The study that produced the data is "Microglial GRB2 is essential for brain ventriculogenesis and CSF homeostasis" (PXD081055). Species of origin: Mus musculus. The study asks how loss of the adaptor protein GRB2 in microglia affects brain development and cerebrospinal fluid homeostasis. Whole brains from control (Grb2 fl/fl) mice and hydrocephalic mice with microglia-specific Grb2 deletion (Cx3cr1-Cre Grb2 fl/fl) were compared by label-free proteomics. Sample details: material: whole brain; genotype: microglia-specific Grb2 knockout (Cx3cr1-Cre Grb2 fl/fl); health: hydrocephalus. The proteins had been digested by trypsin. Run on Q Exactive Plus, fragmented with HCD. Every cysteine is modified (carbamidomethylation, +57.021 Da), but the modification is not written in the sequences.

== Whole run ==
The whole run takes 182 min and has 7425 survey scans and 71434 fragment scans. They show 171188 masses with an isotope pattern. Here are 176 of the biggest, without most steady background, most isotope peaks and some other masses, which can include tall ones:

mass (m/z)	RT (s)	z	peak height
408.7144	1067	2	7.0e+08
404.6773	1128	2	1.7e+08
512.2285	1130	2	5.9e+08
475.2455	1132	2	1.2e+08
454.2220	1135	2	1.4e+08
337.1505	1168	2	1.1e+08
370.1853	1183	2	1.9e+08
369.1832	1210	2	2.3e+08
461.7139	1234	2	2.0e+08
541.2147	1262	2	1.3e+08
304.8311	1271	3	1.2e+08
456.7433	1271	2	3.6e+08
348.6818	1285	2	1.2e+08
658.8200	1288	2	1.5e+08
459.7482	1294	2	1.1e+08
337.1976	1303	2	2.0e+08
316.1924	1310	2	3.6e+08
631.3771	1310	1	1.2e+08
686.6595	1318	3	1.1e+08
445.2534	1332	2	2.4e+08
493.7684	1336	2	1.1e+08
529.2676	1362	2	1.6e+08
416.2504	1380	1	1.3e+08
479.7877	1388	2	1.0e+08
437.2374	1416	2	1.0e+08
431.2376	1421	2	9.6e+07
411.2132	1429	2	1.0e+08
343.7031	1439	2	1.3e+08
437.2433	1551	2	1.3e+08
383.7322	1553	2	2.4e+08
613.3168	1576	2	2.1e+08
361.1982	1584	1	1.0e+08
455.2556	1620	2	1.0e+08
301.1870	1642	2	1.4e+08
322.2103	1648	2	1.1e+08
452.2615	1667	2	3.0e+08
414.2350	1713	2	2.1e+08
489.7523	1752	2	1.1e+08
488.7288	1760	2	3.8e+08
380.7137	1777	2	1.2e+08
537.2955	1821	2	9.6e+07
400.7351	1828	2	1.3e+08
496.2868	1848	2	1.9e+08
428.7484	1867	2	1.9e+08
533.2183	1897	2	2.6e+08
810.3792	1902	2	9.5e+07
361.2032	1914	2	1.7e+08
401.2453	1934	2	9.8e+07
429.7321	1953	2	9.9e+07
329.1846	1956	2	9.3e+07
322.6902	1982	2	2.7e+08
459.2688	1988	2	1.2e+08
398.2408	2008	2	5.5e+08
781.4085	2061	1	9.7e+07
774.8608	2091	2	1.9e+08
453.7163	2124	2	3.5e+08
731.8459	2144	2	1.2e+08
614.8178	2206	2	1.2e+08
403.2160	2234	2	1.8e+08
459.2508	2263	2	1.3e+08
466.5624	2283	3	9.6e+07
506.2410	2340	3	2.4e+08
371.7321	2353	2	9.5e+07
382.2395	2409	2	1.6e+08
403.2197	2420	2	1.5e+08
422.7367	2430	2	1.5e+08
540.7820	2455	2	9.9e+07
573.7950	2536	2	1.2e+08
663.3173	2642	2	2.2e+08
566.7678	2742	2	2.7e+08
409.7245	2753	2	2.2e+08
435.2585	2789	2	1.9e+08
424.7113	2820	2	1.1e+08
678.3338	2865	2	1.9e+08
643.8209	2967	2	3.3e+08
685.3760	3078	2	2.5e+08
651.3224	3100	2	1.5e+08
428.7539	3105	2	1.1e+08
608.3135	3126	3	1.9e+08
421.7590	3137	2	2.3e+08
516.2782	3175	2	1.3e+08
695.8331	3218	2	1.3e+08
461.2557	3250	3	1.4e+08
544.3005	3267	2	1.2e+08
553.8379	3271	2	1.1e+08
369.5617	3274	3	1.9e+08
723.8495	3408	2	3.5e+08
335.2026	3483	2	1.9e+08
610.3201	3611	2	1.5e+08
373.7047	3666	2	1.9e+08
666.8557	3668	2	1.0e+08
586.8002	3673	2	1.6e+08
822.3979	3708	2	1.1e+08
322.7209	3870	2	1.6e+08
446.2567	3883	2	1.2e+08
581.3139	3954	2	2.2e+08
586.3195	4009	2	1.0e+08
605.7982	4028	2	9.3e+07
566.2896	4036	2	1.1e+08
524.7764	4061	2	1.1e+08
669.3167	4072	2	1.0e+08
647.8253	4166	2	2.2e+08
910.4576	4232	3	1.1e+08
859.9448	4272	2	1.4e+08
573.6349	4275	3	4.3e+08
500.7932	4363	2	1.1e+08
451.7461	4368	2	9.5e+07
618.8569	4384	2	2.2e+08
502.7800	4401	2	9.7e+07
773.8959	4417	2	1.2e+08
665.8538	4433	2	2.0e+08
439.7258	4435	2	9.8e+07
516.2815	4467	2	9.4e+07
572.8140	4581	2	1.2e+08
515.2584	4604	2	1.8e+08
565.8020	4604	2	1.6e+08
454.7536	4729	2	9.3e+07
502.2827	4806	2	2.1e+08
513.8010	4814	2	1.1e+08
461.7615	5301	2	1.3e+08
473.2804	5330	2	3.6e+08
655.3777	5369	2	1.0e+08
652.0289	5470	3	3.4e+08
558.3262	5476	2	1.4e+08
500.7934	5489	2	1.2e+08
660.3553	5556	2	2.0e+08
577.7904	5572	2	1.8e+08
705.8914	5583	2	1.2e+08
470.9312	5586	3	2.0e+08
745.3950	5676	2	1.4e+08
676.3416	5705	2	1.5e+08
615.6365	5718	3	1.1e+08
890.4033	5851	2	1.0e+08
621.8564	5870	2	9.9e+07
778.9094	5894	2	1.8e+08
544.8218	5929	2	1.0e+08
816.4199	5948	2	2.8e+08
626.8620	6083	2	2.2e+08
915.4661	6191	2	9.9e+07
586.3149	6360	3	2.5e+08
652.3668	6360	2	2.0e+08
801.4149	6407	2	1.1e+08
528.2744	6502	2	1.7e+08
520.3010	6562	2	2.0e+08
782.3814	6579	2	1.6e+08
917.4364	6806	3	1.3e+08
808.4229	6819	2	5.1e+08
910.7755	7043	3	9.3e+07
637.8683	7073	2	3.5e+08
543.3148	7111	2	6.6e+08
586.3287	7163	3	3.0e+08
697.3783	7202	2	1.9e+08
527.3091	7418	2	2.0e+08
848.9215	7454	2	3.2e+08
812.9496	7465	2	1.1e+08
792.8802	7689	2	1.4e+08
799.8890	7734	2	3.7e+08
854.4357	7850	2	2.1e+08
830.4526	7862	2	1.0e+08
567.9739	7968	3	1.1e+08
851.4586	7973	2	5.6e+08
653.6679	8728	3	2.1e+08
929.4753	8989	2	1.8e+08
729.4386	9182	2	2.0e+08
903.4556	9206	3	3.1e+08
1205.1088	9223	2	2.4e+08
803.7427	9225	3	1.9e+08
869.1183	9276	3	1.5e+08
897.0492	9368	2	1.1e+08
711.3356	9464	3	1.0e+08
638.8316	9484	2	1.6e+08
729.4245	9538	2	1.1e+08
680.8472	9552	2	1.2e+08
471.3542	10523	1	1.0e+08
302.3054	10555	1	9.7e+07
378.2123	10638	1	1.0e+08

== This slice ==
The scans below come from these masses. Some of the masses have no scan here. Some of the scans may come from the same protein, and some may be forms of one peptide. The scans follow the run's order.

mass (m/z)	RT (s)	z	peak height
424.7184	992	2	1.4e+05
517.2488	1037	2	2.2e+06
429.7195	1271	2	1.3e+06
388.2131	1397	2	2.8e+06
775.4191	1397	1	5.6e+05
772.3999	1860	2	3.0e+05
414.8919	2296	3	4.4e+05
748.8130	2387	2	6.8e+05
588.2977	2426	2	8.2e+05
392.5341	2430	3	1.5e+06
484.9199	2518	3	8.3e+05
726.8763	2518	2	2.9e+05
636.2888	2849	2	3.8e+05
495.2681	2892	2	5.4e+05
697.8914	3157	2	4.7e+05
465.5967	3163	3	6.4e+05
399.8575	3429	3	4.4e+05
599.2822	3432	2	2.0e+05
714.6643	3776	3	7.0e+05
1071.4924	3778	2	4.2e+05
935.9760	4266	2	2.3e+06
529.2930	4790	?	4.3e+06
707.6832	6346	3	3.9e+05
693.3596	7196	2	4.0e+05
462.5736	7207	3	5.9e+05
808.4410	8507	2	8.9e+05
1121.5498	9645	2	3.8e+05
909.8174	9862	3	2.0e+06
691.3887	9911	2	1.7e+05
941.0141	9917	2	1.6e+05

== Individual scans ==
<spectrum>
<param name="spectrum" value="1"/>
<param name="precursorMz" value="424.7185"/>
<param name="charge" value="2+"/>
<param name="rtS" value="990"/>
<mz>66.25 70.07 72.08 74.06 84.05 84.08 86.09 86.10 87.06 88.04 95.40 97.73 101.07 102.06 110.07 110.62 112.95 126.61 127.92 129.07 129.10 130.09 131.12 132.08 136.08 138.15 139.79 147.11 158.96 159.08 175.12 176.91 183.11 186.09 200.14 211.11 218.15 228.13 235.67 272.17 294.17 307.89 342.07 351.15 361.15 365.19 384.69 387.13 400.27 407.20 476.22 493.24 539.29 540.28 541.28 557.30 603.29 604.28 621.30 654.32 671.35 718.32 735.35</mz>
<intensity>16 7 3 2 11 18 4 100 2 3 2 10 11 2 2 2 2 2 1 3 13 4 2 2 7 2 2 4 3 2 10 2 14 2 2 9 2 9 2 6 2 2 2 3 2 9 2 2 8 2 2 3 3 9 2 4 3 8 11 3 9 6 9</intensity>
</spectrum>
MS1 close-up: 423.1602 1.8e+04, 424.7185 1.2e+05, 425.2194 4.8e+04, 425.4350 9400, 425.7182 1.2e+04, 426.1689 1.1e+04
Matched peaks:
147.11	y1
218.15	y2
365.19	y3
493.24	y4
621.30	y5
735.35	y6
228.13	b2
129.10	y1-H2O
130.09	y1-NH3
476.22	y4-NH3
557.30	y5-CH4SO
604.28	y5-NH3
671.35	y6-CH4SO
718.32	y6-NH3
211.11	b2-NH3
200.14	a2
84.05	imm. Q-NH3
84.08	imm. K-NH3
86.10	imm. L/I
87.06	imm. N
101.07	imm. Q
Peptide matches: {"LNQQM[Oxidation]AK": 0.99}

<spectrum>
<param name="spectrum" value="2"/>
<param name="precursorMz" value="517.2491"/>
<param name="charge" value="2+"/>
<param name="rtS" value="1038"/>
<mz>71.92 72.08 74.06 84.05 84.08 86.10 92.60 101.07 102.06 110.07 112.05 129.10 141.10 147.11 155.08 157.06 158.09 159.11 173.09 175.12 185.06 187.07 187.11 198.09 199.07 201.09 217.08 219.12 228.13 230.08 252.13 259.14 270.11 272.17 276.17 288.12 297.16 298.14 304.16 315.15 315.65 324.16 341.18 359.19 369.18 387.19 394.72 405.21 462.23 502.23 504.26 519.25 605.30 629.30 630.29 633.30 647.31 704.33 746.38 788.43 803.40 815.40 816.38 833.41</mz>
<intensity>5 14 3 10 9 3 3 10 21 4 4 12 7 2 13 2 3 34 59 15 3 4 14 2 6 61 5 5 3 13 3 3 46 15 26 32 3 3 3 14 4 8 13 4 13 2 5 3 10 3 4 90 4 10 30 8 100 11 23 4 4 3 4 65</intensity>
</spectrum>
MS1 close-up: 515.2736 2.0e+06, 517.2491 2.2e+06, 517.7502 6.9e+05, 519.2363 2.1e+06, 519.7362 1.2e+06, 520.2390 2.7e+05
Matched peaks:
175.12	y1
276.17	y2
405.21	y3
462.23	y4
519.25	y5
647.31	y6
324.16	y6^2
746.38	y7
833.41	y8
201.09	b2
288.12	b3
387.19	b4
158.09	y1-NH3
259.14	y2-NH3
502.23	y5-NH3
630.29	y6-NH3
315.15	y6-H2O^2
815.40	y8-H2O
816.38	y8-NH3
270.11	b3-H2O
369.18	b4-H2O
173.09	a2
359.19	a4
159.11	internal-SV-CO
187.07	internal-GE
187.11	internal-SV
199.07	internal-ES-H2O
217.08	internal-ES
228.13	internal-VQ
72.08	imm. V
74.06	imm. T
84.05	imm. E-H2O
101.07	imm. Q
102.06	imm. E
Peptide matches: {"AESVQGGETR": 0.99}

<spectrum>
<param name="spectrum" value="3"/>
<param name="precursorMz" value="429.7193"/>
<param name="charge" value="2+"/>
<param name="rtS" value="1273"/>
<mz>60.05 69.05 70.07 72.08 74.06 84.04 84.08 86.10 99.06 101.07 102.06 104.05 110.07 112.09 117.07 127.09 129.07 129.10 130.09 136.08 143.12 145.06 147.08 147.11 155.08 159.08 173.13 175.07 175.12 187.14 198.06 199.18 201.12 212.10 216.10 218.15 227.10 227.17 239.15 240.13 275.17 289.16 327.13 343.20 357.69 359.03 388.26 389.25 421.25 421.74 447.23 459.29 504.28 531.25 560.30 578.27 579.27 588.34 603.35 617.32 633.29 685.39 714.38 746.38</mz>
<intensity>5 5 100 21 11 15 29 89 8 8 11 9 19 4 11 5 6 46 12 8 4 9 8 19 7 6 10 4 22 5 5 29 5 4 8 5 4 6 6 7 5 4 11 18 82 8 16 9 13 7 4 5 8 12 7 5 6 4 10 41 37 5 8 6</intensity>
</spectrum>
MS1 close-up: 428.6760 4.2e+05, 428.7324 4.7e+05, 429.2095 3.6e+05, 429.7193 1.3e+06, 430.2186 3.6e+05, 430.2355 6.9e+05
Matched peaks:
147.11	y1
218.15	y2
275.17	y3
388.26	y4
560.30	y6
617.32	y7
714.38	y8
357.69	y8^2
145.06	b2
129.10	y1-H2O
130.09	y1-NH3
201.12	y2-NH3
117.07	a2
101.07	internal-GA-CO
127.09	internal-PG-CO
129.07	internal-GA
155.08	internal-PG
212.10	internal-PGG
327.13	internal-PGGD
60.05	imm. S
70.07	imm. P
84.08	imm. K-NH3
86.10	imm. L/I
Peptide matches: {"GSPGGDLGAK": 0.99}

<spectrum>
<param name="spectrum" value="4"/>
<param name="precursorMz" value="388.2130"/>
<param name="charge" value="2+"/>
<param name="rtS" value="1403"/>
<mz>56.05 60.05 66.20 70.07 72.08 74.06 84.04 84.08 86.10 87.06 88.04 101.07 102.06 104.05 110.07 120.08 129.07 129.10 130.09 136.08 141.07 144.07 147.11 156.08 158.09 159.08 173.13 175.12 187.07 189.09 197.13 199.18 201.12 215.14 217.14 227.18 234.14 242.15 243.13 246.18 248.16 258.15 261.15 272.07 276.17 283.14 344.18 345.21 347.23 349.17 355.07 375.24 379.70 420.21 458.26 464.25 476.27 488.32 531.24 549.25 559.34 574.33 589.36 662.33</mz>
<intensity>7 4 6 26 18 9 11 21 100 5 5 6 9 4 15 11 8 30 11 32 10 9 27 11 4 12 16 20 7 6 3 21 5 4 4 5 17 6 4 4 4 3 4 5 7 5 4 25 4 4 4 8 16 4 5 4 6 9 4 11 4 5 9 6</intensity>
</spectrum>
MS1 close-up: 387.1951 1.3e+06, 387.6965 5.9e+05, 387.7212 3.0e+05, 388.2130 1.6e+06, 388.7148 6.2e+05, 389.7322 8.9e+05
Matched peaks:
147.11	y1
234.14	y2
349.17	y3
420.21	y4
549.25	y5
662.33	y6
227.18	b2
129.10	y1-H2O
130.09	y1-NH3
531.24	y5-H2O
199.18	a2
379.70	prec-NH3^2
60.05	imm. S
84.04	imm. E-H2O
84.08	imm. K-NH3
86.10	imm. L/I
88.04	imm. D
102.06	imm. E
Peptide matches: {"LLEADSK": 0.99}

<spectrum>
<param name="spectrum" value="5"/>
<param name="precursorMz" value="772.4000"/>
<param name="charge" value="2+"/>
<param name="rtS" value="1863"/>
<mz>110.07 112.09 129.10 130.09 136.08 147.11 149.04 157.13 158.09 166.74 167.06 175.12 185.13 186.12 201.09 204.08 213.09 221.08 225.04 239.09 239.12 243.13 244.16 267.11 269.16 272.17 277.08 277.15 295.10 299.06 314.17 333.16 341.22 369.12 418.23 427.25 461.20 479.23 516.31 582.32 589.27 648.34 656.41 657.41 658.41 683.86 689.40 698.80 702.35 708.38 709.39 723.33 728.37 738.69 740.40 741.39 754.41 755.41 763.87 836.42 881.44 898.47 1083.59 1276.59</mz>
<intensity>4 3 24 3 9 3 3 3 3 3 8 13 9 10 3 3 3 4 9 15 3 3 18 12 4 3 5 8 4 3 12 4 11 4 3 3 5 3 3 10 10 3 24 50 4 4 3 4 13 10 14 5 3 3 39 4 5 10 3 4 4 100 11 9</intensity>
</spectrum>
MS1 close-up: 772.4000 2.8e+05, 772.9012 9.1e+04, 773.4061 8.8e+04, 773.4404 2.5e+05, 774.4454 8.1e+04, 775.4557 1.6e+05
Matched peaks:
175.12	y1
589.27	y5
702.35	y6
898.47	y8
1083.59	y10
185.13	b2
314.17	b3
461.20	b4
158.09	y1-NH3
881.44	y8-NH3
582.32	b6-CH4SO
157.13	a2
740.40	prec-CH4SO^2
333.16	internal-M[Oxidation]GK
112.09	imm. R-NH3
Peptide matches: {"IAEM[Oxidation]GKPVLGENNR": 0.99}

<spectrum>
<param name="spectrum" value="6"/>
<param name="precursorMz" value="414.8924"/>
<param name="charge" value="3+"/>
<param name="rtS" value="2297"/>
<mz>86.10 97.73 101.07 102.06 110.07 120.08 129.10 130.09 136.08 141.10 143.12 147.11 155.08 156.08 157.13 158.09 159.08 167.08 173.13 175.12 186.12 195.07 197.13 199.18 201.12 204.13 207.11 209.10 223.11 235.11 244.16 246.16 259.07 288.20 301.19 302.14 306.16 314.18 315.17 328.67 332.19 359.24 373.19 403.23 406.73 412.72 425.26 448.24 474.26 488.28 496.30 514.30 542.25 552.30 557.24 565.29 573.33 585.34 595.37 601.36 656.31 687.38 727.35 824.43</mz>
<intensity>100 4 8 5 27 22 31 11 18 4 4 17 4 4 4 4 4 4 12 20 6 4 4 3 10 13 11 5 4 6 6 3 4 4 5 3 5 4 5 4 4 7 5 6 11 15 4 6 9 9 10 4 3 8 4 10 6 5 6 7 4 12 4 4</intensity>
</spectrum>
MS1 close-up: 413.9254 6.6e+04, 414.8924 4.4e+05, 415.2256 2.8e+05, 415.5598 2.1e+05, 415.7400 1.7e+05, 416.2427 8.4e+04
Matched peaks: -
Peptide matches: none found

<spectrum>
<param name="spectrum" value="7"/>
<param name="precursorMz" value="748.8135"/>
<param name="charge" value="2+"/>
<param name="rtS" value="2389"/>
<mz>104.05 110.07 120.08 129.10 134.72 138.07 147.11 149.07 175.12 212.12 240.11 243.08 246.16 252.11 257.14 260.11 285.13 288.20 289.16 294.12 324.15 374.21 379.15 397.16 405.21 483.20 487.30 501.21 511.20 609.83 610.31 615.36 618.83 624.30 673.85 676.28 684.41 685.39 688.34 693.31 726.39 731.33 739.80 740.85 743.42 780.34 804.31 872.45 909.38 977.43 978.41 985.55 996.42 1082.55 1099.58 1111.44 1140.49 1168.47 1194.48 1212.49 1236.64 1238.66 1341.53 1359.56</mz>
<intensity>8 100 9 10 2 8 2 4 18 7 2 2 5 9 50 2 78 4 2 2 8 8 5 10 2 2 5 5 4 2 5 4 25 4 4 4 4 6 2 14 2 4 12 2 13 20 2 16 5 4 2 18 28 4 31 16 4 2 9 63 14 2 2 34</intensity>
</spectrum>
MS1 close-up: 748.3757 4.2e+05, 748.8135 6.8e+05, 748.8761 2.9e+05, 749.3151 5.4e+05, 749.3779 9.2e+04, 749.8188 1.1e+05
Matched peaks:
175.12	y1
289.16	y2
693.31	y5
780.34	y6
909.38	y7
996.42	y8
1111.44	y9
1212.49	y10
1359.56	y11
285.13	b2
501.21	b4
804.31	b7
676.28	y5-NH3
978.41	y8-H2O
1194.48	y10-H2O
257.14	a2
739.80	prec-H2O^2
110.07	imm. H
120.08	imm. F
Peptide matches: {"HFTDSESPCFNR": 0.99}

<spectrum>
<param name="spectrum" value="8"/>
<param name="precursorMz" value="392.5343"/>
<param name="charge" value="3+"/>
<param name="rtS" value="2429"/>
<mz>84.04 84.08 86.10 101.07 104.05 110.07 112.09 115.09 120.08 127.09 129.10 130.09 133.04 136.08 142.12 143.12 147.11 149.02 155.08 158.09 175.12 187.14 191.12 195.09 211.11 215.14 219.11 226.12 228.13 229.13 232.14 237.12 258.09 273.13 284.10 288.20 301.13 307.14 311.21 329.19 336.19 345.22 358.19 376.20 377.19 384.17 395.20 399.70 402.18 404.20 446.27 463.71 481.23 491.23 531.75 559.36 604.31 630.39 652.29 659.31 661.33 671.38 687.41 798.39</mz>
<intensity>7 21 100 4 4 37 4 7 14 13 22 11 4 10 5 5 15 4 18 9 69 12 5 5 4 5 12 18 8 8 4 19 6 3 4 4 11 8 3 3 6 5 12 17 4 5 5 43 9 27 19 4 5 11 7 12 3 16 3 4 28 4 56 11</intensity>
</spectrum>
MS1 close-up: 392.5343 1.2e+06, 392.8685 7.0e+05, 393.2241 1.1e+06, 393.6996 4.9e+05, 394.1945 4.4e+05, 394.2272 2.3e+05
Matched peaks:
147.11	y1
307.14	y2
404.20	y3
491.23	y4
604.31	y5
661.33	y6
798.39	y7
399.70	y7^2
481.23	y8^2
531.75	y9^2
215.14	b2
129.10	y1-H2O
130.09	y1-NH3
187.14	a2
384.17	internal-TYH-H2O
395.20	internal-HGLS
402.18	internal-TYH
84.08	imm. K-NH3
86.10	imm. L/I
110.07	imm. H
133.04	imm. C(cam)
136.08	imm. Y
Peptide matches: {"LTYHGLSPCK": 0.99}

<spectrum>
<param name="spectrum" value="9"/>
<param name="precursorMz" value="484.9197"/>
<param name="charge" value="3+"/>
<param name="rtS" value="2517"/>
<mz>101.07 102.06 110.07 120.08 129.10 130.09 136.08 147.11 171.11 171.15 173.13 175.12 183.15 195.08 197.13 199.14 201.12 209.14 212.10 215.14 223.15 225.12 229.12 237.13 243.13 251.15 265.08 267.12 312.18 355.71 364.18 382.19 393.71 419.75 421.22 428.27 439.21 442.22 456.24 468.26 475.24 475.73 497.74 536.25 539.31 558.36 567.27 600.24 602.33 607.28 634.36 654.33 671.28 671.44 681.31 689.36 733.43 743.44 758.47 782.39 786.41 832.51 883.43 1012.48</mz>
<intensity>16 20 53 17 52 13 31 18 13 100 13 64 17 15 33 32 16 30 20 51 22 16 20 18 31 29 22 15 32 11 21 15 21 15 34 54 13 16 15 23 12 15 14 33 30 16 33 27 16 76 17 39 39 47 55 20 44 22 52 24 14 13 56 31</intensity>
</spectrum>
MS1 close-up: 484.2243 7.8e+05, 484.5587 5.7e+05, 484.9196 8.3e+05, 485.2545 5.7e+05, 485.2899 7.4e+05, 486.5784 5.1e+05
Matched peaks:
175.12	y1
312.18	y2
539.31	y4
654.33	y5
782.39	y6
883.43	y7
442.22	y7^2
1012.48	y8
199.14	b2
497.74	y8-H2O^2
171.15	a2
101.07	imm. Q
102.06	imm. E
110.07	imm. H
Peptide matches: {"VVELETQDNIHR": 0.99}

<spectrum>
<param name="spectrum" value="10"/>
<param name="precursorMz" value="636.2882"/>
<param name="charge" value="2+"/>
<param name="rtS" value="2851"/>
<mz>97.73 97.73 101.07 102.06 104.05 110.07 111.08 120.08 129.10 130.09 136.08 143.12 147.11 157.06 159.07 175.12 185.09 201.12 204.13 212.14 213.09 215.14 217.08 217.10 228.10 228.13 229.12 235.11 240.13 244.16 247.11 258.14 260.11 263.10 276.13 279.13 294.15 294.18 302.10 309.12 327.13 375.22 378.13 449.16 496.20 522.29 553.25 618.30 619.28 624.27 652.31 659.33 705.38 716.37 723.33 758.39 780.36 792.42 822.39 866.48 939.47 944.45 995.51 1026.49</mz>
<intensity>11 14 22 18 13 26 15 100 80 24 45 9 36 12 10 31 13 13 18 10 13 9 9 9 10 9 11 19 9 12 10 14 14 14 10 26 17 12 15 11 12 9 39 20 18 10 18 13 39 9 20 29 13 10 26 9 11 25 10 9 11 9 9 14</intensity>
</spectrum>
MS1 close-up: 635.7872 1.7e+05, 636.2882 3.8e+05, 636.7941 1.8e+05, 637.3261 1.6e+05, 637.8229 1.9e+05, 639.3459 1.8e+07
Matched peaks:
147.11	y1
294.15	y2
496.20	y4
624.27	y5
723.33	y6
263.10	b2
378.13	b3
449.16	b4
129.10	y1-H2O
130.09	y1-NH3
659.33	y6-CH4SO
553.25	y10-H2O^2
235.11	a2
302.10	internal-DDA
101.07	imm. Q
104.05	imm. M
120.08	imm. F
Peptide matches: {"FDDAVVQSDM[Oxidation]K at M+1": 0.90, "ETNFQVMQM[Oxidation]K": 0.10}

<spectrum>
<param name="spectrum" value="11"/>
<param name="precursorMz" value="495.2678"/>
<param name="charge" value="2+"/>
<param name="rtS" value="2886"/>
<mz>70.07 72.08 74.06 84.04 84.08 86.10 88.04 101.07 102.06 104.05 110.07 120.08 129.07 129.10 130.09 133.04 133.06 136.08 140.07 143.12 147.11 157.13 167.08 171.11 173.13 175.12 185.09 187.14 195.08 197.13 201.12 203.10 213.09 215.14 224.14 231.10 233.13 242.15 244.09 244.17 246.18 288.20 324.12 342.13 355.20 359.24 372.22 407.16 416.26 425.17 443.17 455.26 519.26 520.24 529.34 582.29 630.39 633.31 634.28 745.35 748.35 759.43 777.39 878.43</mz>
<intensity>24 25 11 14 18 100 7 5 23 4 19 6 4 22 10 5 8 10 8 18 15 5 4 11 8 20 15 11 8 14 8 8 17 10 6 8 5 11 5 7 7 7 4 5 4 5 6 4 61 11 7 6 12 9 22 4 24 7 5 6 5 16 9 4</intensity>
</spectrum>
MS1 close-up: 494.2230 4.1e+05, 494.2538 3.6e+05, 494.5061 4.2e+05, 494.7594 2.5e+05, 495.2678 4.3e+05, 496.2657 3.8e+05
Matched peaks:
175.12	y1
288.20	y2
359.24	y3
416.26	y4
529.34	y5
630.39	y6
759.43	y7
231.10	b2
213.09	b2-H2O
342.13	b3-H2O
443.17	b4-H2O
102.06	a1
203.10	a2
101.07	internal-GA-CO
129.07	internal-GA
143.12	internal-LG-CO
171.11	internal-LG
187.14	internal-TL-CO
197.13	internal-TL-H2O
215.14	internal-TL
242.15	internal-LGA
74.06	imm. T
84.04	imm. E-H2O
86.10	imm. L/I
Peptide matches: {"ETETLGALR": 0.99}

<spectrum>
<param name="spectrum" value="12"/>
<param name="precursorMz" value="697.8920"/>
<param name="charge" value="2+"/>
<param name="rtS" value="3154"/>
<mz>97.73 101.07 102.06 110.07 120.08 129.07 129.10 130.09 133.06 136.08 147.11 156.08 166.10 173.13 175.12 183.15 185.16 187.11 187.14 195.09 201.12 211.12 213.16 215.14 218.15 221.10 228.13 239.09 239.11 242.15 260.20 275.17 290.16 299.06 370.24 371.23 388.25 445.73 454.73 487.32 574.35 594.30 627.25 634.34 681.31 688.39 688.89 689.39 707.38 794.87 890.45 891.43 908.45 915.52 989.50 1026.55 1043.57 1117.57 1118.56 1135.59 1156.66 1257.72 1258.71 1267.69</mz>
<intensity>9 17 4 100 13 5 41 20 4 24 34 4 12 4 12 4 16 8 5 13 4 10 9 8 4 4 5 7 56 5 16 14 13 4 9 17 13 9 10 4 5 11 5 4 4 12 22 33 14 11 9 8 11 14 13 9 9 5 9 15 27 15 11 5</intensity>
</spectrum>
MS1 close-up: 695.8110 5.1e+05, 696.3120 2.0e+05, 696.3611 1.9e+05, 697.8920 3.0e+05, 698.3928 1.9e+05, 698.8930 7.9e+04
Matched peaks:
147.11	y1
260.20	y2
388.25	y3
487.32	y4
574.35	y5
688.39	y6
915.52	y8
1043.57	y9
1156.66	y10
1257.72	y11
239.11	b2
594.30	b5
707.38	b6
908.45	b8
454.73	b8^2
1135.59	b10
129.10	y1-H2O
130.09	y1-NH3
370.24	y3-H2O
371.23	y3-NH3
1026.55	y9-NH3
221.10	b2-H2O
890.45	b8-H2O
891.43	b8-NH3
445.73	b8-H2O^2
989.50	b9-H2O
1117.57	b10-H2O
1118.56	b10-NH3
211.12	a2
688.89	prec-H2O^2
689.39	prec-NH3^2
187.11	internal-SV
187.14	internal-TL-CO
215.14	internal-TL
228.13	internal-NI
242.15	internal-LQ
101.07	imm. Q
110.07	imm. H
Peptide matches: {"HTLQNINSVQLK": 0.99}

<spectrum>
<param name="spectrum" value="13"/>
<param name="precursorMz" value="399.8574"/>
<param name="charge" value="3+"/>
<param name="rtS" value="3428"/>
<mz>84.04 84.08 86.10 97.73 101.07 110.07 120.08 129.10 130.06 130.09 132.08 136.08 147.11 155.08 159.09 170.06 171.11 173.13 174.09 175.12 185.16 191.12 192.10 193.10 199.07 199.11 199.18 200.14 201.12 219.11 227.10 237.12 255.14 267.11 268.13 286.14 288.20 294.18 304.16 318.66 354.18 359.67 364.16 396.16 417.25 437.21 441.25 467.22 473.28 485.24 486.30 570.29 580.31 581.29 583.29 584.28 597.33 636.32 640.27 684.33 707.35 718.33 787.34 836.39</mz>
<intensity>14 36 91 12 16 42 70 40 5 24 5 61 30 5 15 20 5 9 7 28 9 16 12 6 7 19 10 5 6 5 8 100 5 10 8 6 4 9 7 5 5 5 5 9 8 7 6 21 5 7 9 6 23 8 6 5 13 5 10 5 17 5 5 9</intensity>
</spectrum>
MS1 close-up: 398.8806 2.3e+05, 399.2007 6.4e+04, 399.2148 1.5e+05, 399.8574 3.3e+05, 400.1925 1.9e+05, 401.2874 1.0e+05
Matched peaks:
147.11	y1
294.18	y2
441.25	y3
570.29	y4
707.35	y5
354.18	y5^2
836.39	y6
467.22	y7^2
129.10	y1-H2O
130.09	y1-NH3
237.12	a2
199.11	internal-PE-CO
227.10	internal-PE
267.11	internal-EH
364.16	internal-PEH
640.27	internal-PEHEF
787.34	internal-PEHEFF
84.04	imm. E-H2O
84.08	imm. K-NH3
110.07	imm. H
120.08	imm. F
136.08	imm. Y
Peptide matches: {"TYPEHEFFK": 0.99}

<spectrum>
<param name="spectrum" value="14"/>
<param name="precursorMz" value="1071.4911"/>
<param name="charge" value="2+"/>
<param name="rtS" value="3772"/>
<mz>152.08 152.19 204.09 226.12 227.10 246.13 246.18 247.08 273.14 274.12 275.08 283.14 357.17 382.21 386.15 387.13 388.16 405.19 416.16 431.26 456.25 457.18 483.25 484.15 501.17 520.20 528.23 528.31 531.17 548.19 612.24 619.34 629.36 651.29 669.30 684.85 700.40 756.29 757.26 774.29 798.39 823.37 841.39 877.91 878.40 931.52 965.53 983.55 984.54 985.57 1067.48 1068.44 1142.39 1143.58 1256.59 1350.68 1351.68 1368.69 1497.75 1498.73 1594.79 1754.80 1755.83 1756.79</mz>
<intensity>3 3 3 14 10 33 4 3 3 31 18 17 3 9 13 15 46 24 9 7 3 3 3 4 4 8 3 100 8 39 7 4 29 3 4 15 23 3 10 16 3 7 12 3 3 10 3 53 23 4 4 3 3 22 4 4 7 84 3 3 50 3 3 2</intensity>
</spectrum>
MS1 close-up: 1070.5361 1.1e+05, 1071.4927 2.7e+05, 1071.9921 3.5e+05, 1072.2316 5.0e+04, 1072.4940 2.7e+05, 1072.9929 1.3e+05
Matched peaks:
246.18	y2
431.26	y4
528.31	y5
629.36	y6
700.40	y7
983.55	y10
1143.58	y11
1368.69	y13
684.85	y13^2
1497.75	y14
1594.79	y15
1754.80	y16
877.91	y16^2
274.12	b2
388.16	b3
548.19	b4
774.29	b6
965.53	y10-H2O
1350.68	y13-H2O
531.17	b4-NH3
757.26	b6-NH3
1142.39	b9-NH3
246.13	a2
520.20	a4
226.12	internal-PQ
227.10	internal-PE
247.08	internal-NC-CO
275.08	internal-NC
283.14	internal-PGQ
382.21	internal-PGQV
386.15	internal-PQC
387.13	internal-CPE
456.25	internal-PSVAT
501.17	internal-NCPE
612.24	internal-PEPQC
669.30	internal-PQCPSV
Peptide matches: {"CLNCPEPQCPSVATPGQVK": 0.99}

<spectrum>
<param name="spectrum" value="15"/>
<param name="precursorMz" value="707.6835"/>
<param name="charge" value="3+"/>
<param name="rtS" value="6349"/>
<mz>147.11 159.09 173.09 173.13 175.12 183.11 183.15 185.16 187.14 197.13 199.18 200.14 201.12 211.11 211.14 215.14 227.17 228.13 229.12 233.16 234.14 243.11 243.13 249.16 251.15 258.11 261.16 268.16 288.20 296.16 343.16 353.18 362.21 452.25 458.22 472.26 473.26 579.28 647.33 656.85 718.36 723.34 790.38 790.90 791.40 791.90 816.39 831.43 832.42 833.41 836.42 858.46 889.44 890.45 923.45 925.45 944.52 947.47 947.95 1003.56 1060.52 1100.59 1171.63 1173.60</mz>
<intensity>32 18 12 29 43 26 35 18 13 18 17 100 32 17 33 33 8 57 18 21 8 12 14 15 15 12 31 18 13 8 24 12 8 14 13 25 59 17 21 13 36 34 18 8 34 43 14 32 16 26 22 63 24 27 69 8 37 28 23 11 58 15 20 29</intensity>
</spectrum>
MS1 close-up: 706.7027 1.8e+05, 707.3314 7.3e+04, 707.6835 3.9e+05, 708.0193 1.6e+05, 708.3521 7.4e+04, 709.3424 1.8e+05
Matched peaks:
175.12	y1
579.28	y4
723.34	y6
836.42	y7
923.45	y8
1060.52	y9
1173.60	y10
833.41	y14^2
947.47	y16^2
228.13	b2
343.16	b3
211.11	b2-NH3
200.14	a2
Peptide matches: {"NLDLSYNQLHSLGSEQFR": 0.99}

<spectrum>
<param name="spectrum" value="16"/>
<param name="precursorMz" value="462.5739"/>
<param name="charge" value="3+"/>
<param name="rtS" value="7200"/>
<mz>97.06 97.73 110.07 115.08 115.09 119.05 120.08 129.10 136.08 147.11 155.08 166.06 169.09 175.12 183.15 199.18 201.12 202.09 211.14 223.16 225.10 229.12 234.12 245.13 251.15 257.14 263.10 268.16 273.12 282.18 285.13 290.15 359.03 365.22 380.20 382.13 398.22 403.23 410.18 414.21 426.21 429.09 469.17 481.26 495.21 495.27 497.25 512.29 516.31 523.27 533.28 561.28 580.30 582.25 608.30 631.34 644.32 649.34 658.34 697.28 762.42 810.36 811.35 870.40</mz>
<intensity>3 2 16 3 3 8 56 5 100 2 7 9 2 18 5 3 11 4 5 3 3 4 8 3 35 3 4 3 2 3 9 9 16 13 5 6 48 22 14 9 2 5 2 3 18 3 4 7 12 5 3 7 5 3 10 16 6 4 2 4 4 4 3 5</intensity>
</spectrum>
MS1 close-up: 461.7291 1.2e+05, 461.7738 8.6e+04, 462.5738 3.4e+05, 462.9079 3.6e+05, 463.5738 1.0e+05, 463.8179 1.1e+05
Matched peaks:
175.12	y1
290.15	y2
403.23	y3
516.31	y4
631.34	y5
251.15	b2
380.20	b3
495.21	b4
608.30	b5
870.40	b7
273.12	y2-NH3
223.16	a2
382.13	internal-HED
110.07	imm. H
120.08	imm. F
Peptide matches: {"IHEDIFDIIDR": 0.99}

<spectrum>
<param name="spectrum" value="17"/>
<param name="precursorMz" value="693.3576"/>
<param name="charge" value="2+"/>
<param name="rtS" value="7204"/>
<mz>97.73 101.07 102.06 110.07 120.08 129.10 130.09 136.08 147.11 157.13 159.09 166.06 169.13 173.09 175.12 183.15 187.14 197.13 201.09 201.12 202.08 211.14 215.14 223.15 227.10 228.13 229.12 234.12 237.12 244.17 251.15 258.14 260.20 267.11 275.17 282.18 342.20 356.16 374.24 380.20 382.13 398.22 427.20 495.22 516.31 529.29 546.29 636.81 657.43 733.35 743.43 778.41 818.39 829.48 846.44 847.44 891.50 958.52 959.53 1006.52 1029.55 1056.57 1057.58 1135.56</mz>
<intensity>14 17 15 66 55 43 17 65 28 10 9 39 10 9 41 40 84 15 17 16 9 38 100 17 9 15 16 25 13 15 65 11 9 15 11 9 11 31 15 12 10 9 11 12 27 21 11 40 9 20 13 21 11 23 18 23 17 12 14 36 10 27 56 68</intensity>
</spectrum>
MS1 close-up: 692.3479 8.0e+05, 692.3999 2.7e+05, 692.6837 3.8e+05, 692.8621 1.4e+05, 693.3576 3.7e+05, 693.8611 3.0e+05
Same neutral mass as scan 16, at another charge and at about the same time. Shared peaks include that scan's b2, b3, b4, y1 and y4.
Matched peaks:
175.12	y1
516.31	y4
778.41	y6
891.50	y7
1006.52	y8
1135.56	y9
636.81	y10^2
251.15	b2
380.20	b3
495.22	b4
223.15	a2
342.20	internal-DII
382.13	internal-HED
102.06	imm. E
110.07	imm. H
120.08	imm. F
Peptide matches: {"IHEDIFDIIDR": 0.99}

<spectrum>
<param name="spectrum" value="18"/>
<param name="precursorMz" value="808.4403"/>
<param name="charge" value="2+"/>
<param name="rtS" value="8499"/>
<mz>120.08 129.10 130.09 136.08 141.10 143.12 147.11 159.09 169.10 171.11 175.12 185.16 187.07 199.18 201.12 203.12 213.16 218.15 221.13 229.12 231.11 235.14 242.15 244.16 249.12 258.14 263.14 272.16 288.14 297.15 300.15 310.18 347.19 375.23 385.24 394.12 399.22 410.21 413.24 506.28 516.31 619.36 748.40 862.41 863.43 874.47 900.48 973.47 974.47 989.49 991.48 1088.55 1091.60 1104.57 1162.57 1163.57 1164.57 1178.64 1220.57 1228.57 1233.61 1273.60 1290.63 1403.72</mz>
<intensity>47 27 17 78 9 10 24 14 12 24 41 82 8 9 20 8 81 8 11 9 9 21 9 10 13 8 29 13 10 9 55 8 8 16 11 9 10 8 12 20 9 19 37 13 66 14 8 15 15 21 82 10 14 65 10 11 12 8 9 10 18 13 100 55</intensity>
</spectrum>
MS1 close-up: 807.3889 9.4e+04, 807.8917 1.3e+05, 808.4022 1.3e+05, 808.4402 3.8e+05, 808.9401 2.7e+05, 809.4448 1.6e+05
Matched peaks:
175.12	y1
375.23	y3
506.28	y4
619.36	y5
748.40	y6
863.43	y7
991.48	y8
1104.57	y9
1233.61	y10
1290.63	y11
1403.72	y12
213.16	b2
973.47	y8-H2O
974.47	y8-NH3
1273.60	y11-NH3
185.16	a2
143.12	internal-LG-CO
171.11	internal-LG
187.07	internal-GE
201.12	internal-TV
242.15	internal-LQ
300.15	internal-LGE
399.22	internal-VLGE
413.24	internal-LGEL
Peptide matches: {"LVLGELQDELMTVR": 0.99}
Likely also present: VYFIYEGYQGLVDGGSNIVEAK [z=3] - y1 147.11, y2 218.15, b2 263.14, y3 347.19, b3 410.21, y10 989.49, y11 1088.55

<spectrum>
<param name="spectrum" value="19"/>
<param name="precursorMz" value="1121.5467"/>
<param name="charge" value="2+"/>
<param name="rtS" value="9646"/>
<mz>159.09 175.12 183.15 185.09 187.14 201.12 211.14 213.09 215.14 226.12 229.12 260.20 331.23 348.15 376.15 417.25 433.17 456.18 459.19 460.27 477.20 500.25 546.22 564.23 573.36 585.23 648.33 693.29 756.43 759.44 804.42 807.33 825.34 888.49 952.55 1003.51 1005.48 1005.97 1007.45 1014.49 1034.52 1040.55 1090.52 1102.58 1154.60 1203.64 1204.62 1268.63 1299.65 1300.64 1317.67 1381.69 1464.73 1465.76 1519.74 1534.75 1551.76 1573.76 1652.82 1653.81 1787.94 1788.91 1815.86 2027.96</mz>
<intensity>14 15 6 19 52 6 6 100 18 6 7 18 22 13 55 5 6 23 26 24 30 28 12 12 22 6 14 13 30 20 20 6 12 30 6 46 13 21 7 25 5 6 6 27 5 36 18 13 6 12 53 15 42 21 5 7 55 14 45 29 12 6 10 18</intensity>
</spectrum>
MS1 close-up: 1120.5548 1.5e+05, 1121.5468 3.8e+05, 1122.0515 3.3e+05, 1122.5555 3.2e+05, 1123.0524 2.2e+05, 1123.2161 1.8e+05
Matched peaks:
260.20	y2
331.23	y3
460.27	y4
573.36	y5
759.44	y6
888.49	y7
1003.51	y8
1102.58	y9
1203.64	y10
1317.67	y11
1464.73	y12
1551.76	y13
1652.82	y14
1815.86	y15
2027.96	y17
1014.49	y17^2
215.14	b2
1299.65	y11-H2O
1300.64	y11-NH3
1534.75	y13-NH3
1005.48	y17-H2O^2
1005.97	y17-NH3^2
187.14	a2
183.15	internal-IP-CO
185.09	internal-PD-CO
201.12	internal-TV
211.14	internal-IP
213.09	internal-PD
376.15	internal-PDY
477.20	internal-PDYT
500.25	internal-WLEA
564.23	internal-PDYTS
159.09	imm. W
Peptide matches: {"TIPDYTSFNTVDEWLEAIK": 0.99}

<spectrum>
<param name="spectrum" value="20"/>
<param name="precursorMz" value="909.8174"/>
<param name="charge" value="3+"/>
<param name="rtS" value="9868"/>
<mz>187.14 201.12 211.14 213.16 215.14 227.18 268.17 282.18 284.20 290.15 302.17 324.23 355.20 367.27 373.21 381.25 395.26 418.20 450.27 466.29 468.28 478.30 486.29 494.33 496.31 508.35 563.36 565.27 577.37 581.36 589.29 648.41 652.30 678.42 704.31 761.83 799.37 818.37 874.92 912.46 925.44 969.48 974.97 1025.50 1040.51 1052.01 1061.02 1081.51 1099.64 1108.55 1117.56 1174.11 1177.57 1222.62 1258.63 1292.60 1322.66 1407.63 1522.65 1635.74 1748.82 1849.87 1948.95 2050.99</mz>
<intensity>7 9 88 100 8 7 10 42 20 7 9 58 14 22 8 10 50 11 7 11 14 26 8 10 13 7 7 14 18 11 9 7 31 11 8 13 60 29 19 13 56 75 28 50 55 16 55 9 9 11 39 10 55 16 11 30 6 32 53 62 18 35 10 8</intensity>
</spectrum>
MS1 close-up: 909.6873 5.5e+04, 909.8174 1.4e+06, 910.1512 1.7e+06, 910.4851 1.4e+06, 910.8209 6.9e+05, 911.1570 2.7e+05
Matched peaks:
290.15	y2
418.20	y3
565.27	y4
652.30	y5
799.37	y6
912.46	y7
969.48	y8
1040.51	y9
1177.57	y10
589.29	y10^2
1292.60	y11
1407.63	y12
704.31	y12^2
1522.65	y13
761.83	y13^2
1635.74	y14
818.37	y14^2
1748.82	y15
874.92	y15^2
1849.87	y16
925.44	y16^2
1948.95	y17
974.97	y17^2
1025.50	y18^2
1061.02	y19^2
1117.56	y20^2
1174.11	y21^2
1222.62	y22^2
213.16	b2
284.20	b3
381.25	b4
494.33	b5
1052.01	y19-H2O^2
1108.55	y20-H2O^2
187.14	internal-TI-CO
201.12	internal-TV
211.14	internal-PL
215.14	internal-TI
227.18	internal-LL
268.17	internal-VAP
282.18	internal-APL
302.17	internal-TVT
324.23	internal-PLL
373.21	internal-ATVT
395.26	internal-APLL
496.31	internal-PLLAT
Peptide matches: {"LVAPLLATVTILDDDHAGIFSFQDR": 0.99}

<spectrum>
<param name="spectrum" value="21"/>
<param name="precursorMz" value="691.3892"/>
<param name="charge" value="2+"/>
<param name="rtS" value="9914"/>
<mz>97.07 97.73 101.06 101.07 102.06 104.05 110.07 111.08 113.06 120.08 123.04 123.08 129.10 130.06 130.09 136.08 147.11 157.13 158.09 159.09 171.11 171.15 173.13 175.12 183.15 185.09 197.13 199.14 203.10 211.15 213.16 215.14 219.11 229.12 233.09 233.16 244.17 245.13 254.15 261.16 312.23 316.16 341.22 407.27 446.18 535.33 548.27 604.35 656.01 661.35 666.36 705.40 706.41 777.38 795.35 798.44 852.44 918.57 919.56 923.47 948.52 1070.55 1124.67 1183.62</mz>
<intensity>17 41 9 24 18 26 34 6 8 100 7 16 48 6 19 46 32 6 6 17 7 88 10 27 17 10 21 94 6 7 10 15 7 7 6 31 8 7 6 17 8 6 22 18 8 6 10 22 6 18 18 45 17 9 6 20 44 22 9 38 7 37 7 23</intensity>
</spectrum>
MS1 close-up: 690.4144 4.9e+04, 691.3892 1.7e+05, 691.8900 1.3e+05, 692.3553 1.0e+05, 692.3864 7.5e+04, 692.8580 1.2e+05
Matched peaks:
147.11	y1
407.27	y3
535.33	y4
666.36	y5
852.44	y6
923.47	y7
1070.55	y8
1183.62	y9
199.14	b2
312.23	b3
129.10	y1-H2O
130.09	y1-NH3
171.15	a2
213.16	internal-VL
219.11	internal-FA
233.16	internal-LF-CO
261.16	internal-LF
446.18	internal-WMQ
101.07	imm. Q
104.05	imm. M
120.08	imm. F
159.09	imm. W
Peptide matches: {"VVLFAWMQFLK": 0.99}

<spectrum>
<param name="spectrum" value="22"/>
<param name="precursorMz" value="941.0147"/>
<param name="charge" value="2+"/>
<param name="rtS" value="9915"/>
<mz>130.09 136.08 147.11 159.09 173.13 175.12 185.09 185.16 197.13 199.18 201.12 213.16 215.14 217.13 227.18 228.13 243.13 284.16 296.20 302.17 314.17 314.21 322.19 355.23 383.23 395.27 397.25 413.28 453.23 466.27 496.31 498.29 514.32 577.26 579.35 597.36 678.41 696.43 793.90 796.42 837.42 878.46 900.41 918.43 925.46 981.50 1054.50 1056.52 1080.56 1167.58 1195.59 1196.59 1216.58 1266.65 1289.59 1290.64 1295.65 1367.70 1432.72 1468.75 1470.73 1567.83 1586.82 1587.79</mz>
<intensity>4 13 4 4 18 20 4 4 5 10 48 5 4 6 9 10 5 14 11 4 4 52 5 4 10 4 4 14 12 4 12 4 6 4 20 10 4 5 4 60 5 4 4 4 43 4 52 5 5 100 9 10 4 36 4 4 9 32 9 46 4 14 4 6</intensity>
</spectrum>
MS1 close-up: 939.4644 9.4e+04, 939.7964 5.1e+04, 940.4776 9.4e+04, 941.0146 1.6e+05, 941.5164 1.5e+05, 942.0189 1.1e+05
Matched peaks:
175.12	y1
322.19	y2
453.23	y3
796.42	y6
925.46	y7
1054.50	y8
1167.58	y9
1266.65	y10
1367.70	y11
1468.75	y12
1567.83	y13
201.12	b2
314.21	b3
413.28	b4
514.32	b5
296.20	b3-H2O
395.27	b4-H2O
496.31	b5-H2O
597.36	b6-H2O
696.43	b7-H2O
173.13	a2
185.16	internal-IV-CO
199.18	internal-LI-CO
213.16	internal-IV
215.14	internal-LE-CO
227.18	internal-LI
243.13	internal-LE
284.16	internal-VTT-H2O
302.17	internal-VTT
Peptide matches: {"SLIVTTVLEEPFVMFR": 0.99}

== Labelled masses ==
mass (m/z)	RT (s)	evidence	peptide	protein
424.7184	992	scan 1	LNQQM[Oxidation]AK	Srp54
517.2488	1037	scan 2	AESVQGGETR	Rnf14
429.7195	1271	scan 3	GSPGGDLGAK	Nmt2
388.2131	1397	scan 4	LLEADSK	Evi5l
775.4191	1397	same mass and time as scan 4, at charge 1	LLEADSK	Evi5l
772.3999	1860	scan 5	IAEM[Oxidation]GKPVLGENNR	Slc8a2
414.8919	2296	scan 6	not assigned	-
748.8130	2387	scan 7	HFTDSESPCFNR	Rnf14
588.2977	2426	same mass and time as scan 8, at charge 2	LTYHGLSPCK	Rnf14
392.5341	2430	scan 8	LTYHGLSPCK	Rnf14
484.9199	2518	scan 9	VVELETQDNIHR	Evi5l
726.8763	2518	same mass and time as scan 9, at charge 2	VVELETQDNIHR	Evi5l
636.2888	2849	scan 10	FDDAVVQSDM[Oxidation]K at M+1	Hspa8
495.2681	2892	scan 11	ETETLGALR	Evi5l
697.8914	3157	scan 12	HTLQNINSVQLK	Ckap5
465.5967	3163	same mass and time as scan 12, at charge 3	HTLQNINSVQLK	Ckap5
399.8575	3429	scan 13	TYPEHEFFK	Evi5l
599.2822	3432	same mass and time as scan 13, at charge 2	TYPEHEFFK	Evi5l
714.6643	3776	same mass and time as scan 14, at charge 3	CLNCPEPQCPSVATPGQVK	Rnf14
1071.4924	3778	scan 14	CLNCPEPQCPSVATPGQVK	Rnf14
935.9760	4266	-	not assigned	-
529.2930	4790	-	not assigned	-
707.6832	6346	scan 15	NLDLSYNQLHSLGSEQFR	Lrrtm3
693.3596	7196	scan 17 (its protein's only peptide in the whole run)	IHEDIFDIIDR	Tubg1 (or a close relative) (rests on one peptide)
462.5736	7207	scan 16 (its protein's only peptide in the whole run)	IHEDIFDIIDR	Tubg1 (or a close relative) (rests on one peptide)
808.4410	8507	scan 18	LVLGELQDELMTVR	Evi5l
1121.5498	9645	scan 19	TIPDYTSFNTVDEWLEAIK	Ephb2
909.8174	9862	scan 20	LVAPLLATVTILDDDHAGIFSFQDR	Slc8a2
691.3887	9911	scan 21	VVLFAWMQFLK	Rnf14
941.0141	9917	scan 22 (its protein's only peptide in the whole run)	SLIVTTVLEEPFVMFR	Grik3 (rests on one peptide)

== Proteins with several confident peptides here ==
- Scans 2, 7, 8, 14 and 21: 5 peptides of E3 ubiquitin-protein ligase RNF14 (Rnf14, Q9JI90). These scans cover residues 28-37, 121-131, 263-281, 343-352 and 446-457 of its 485 residues.
- Scans 4, 9, 11, 13 and 18: 5 peptides of Ecotropic viral integration site 5 like (Evi5l, H3BKQ3). These scans cover residues 47-53, 161-169, 482-490, 564-577 and 594-605 of its 808 residues.
- Scans 5 and 20: 2 peptides of Sodium/calcium exchanger 2 (Slc8a2, Q8K596). These scans cover residues 506-530 and 645-658 of its 921 residues.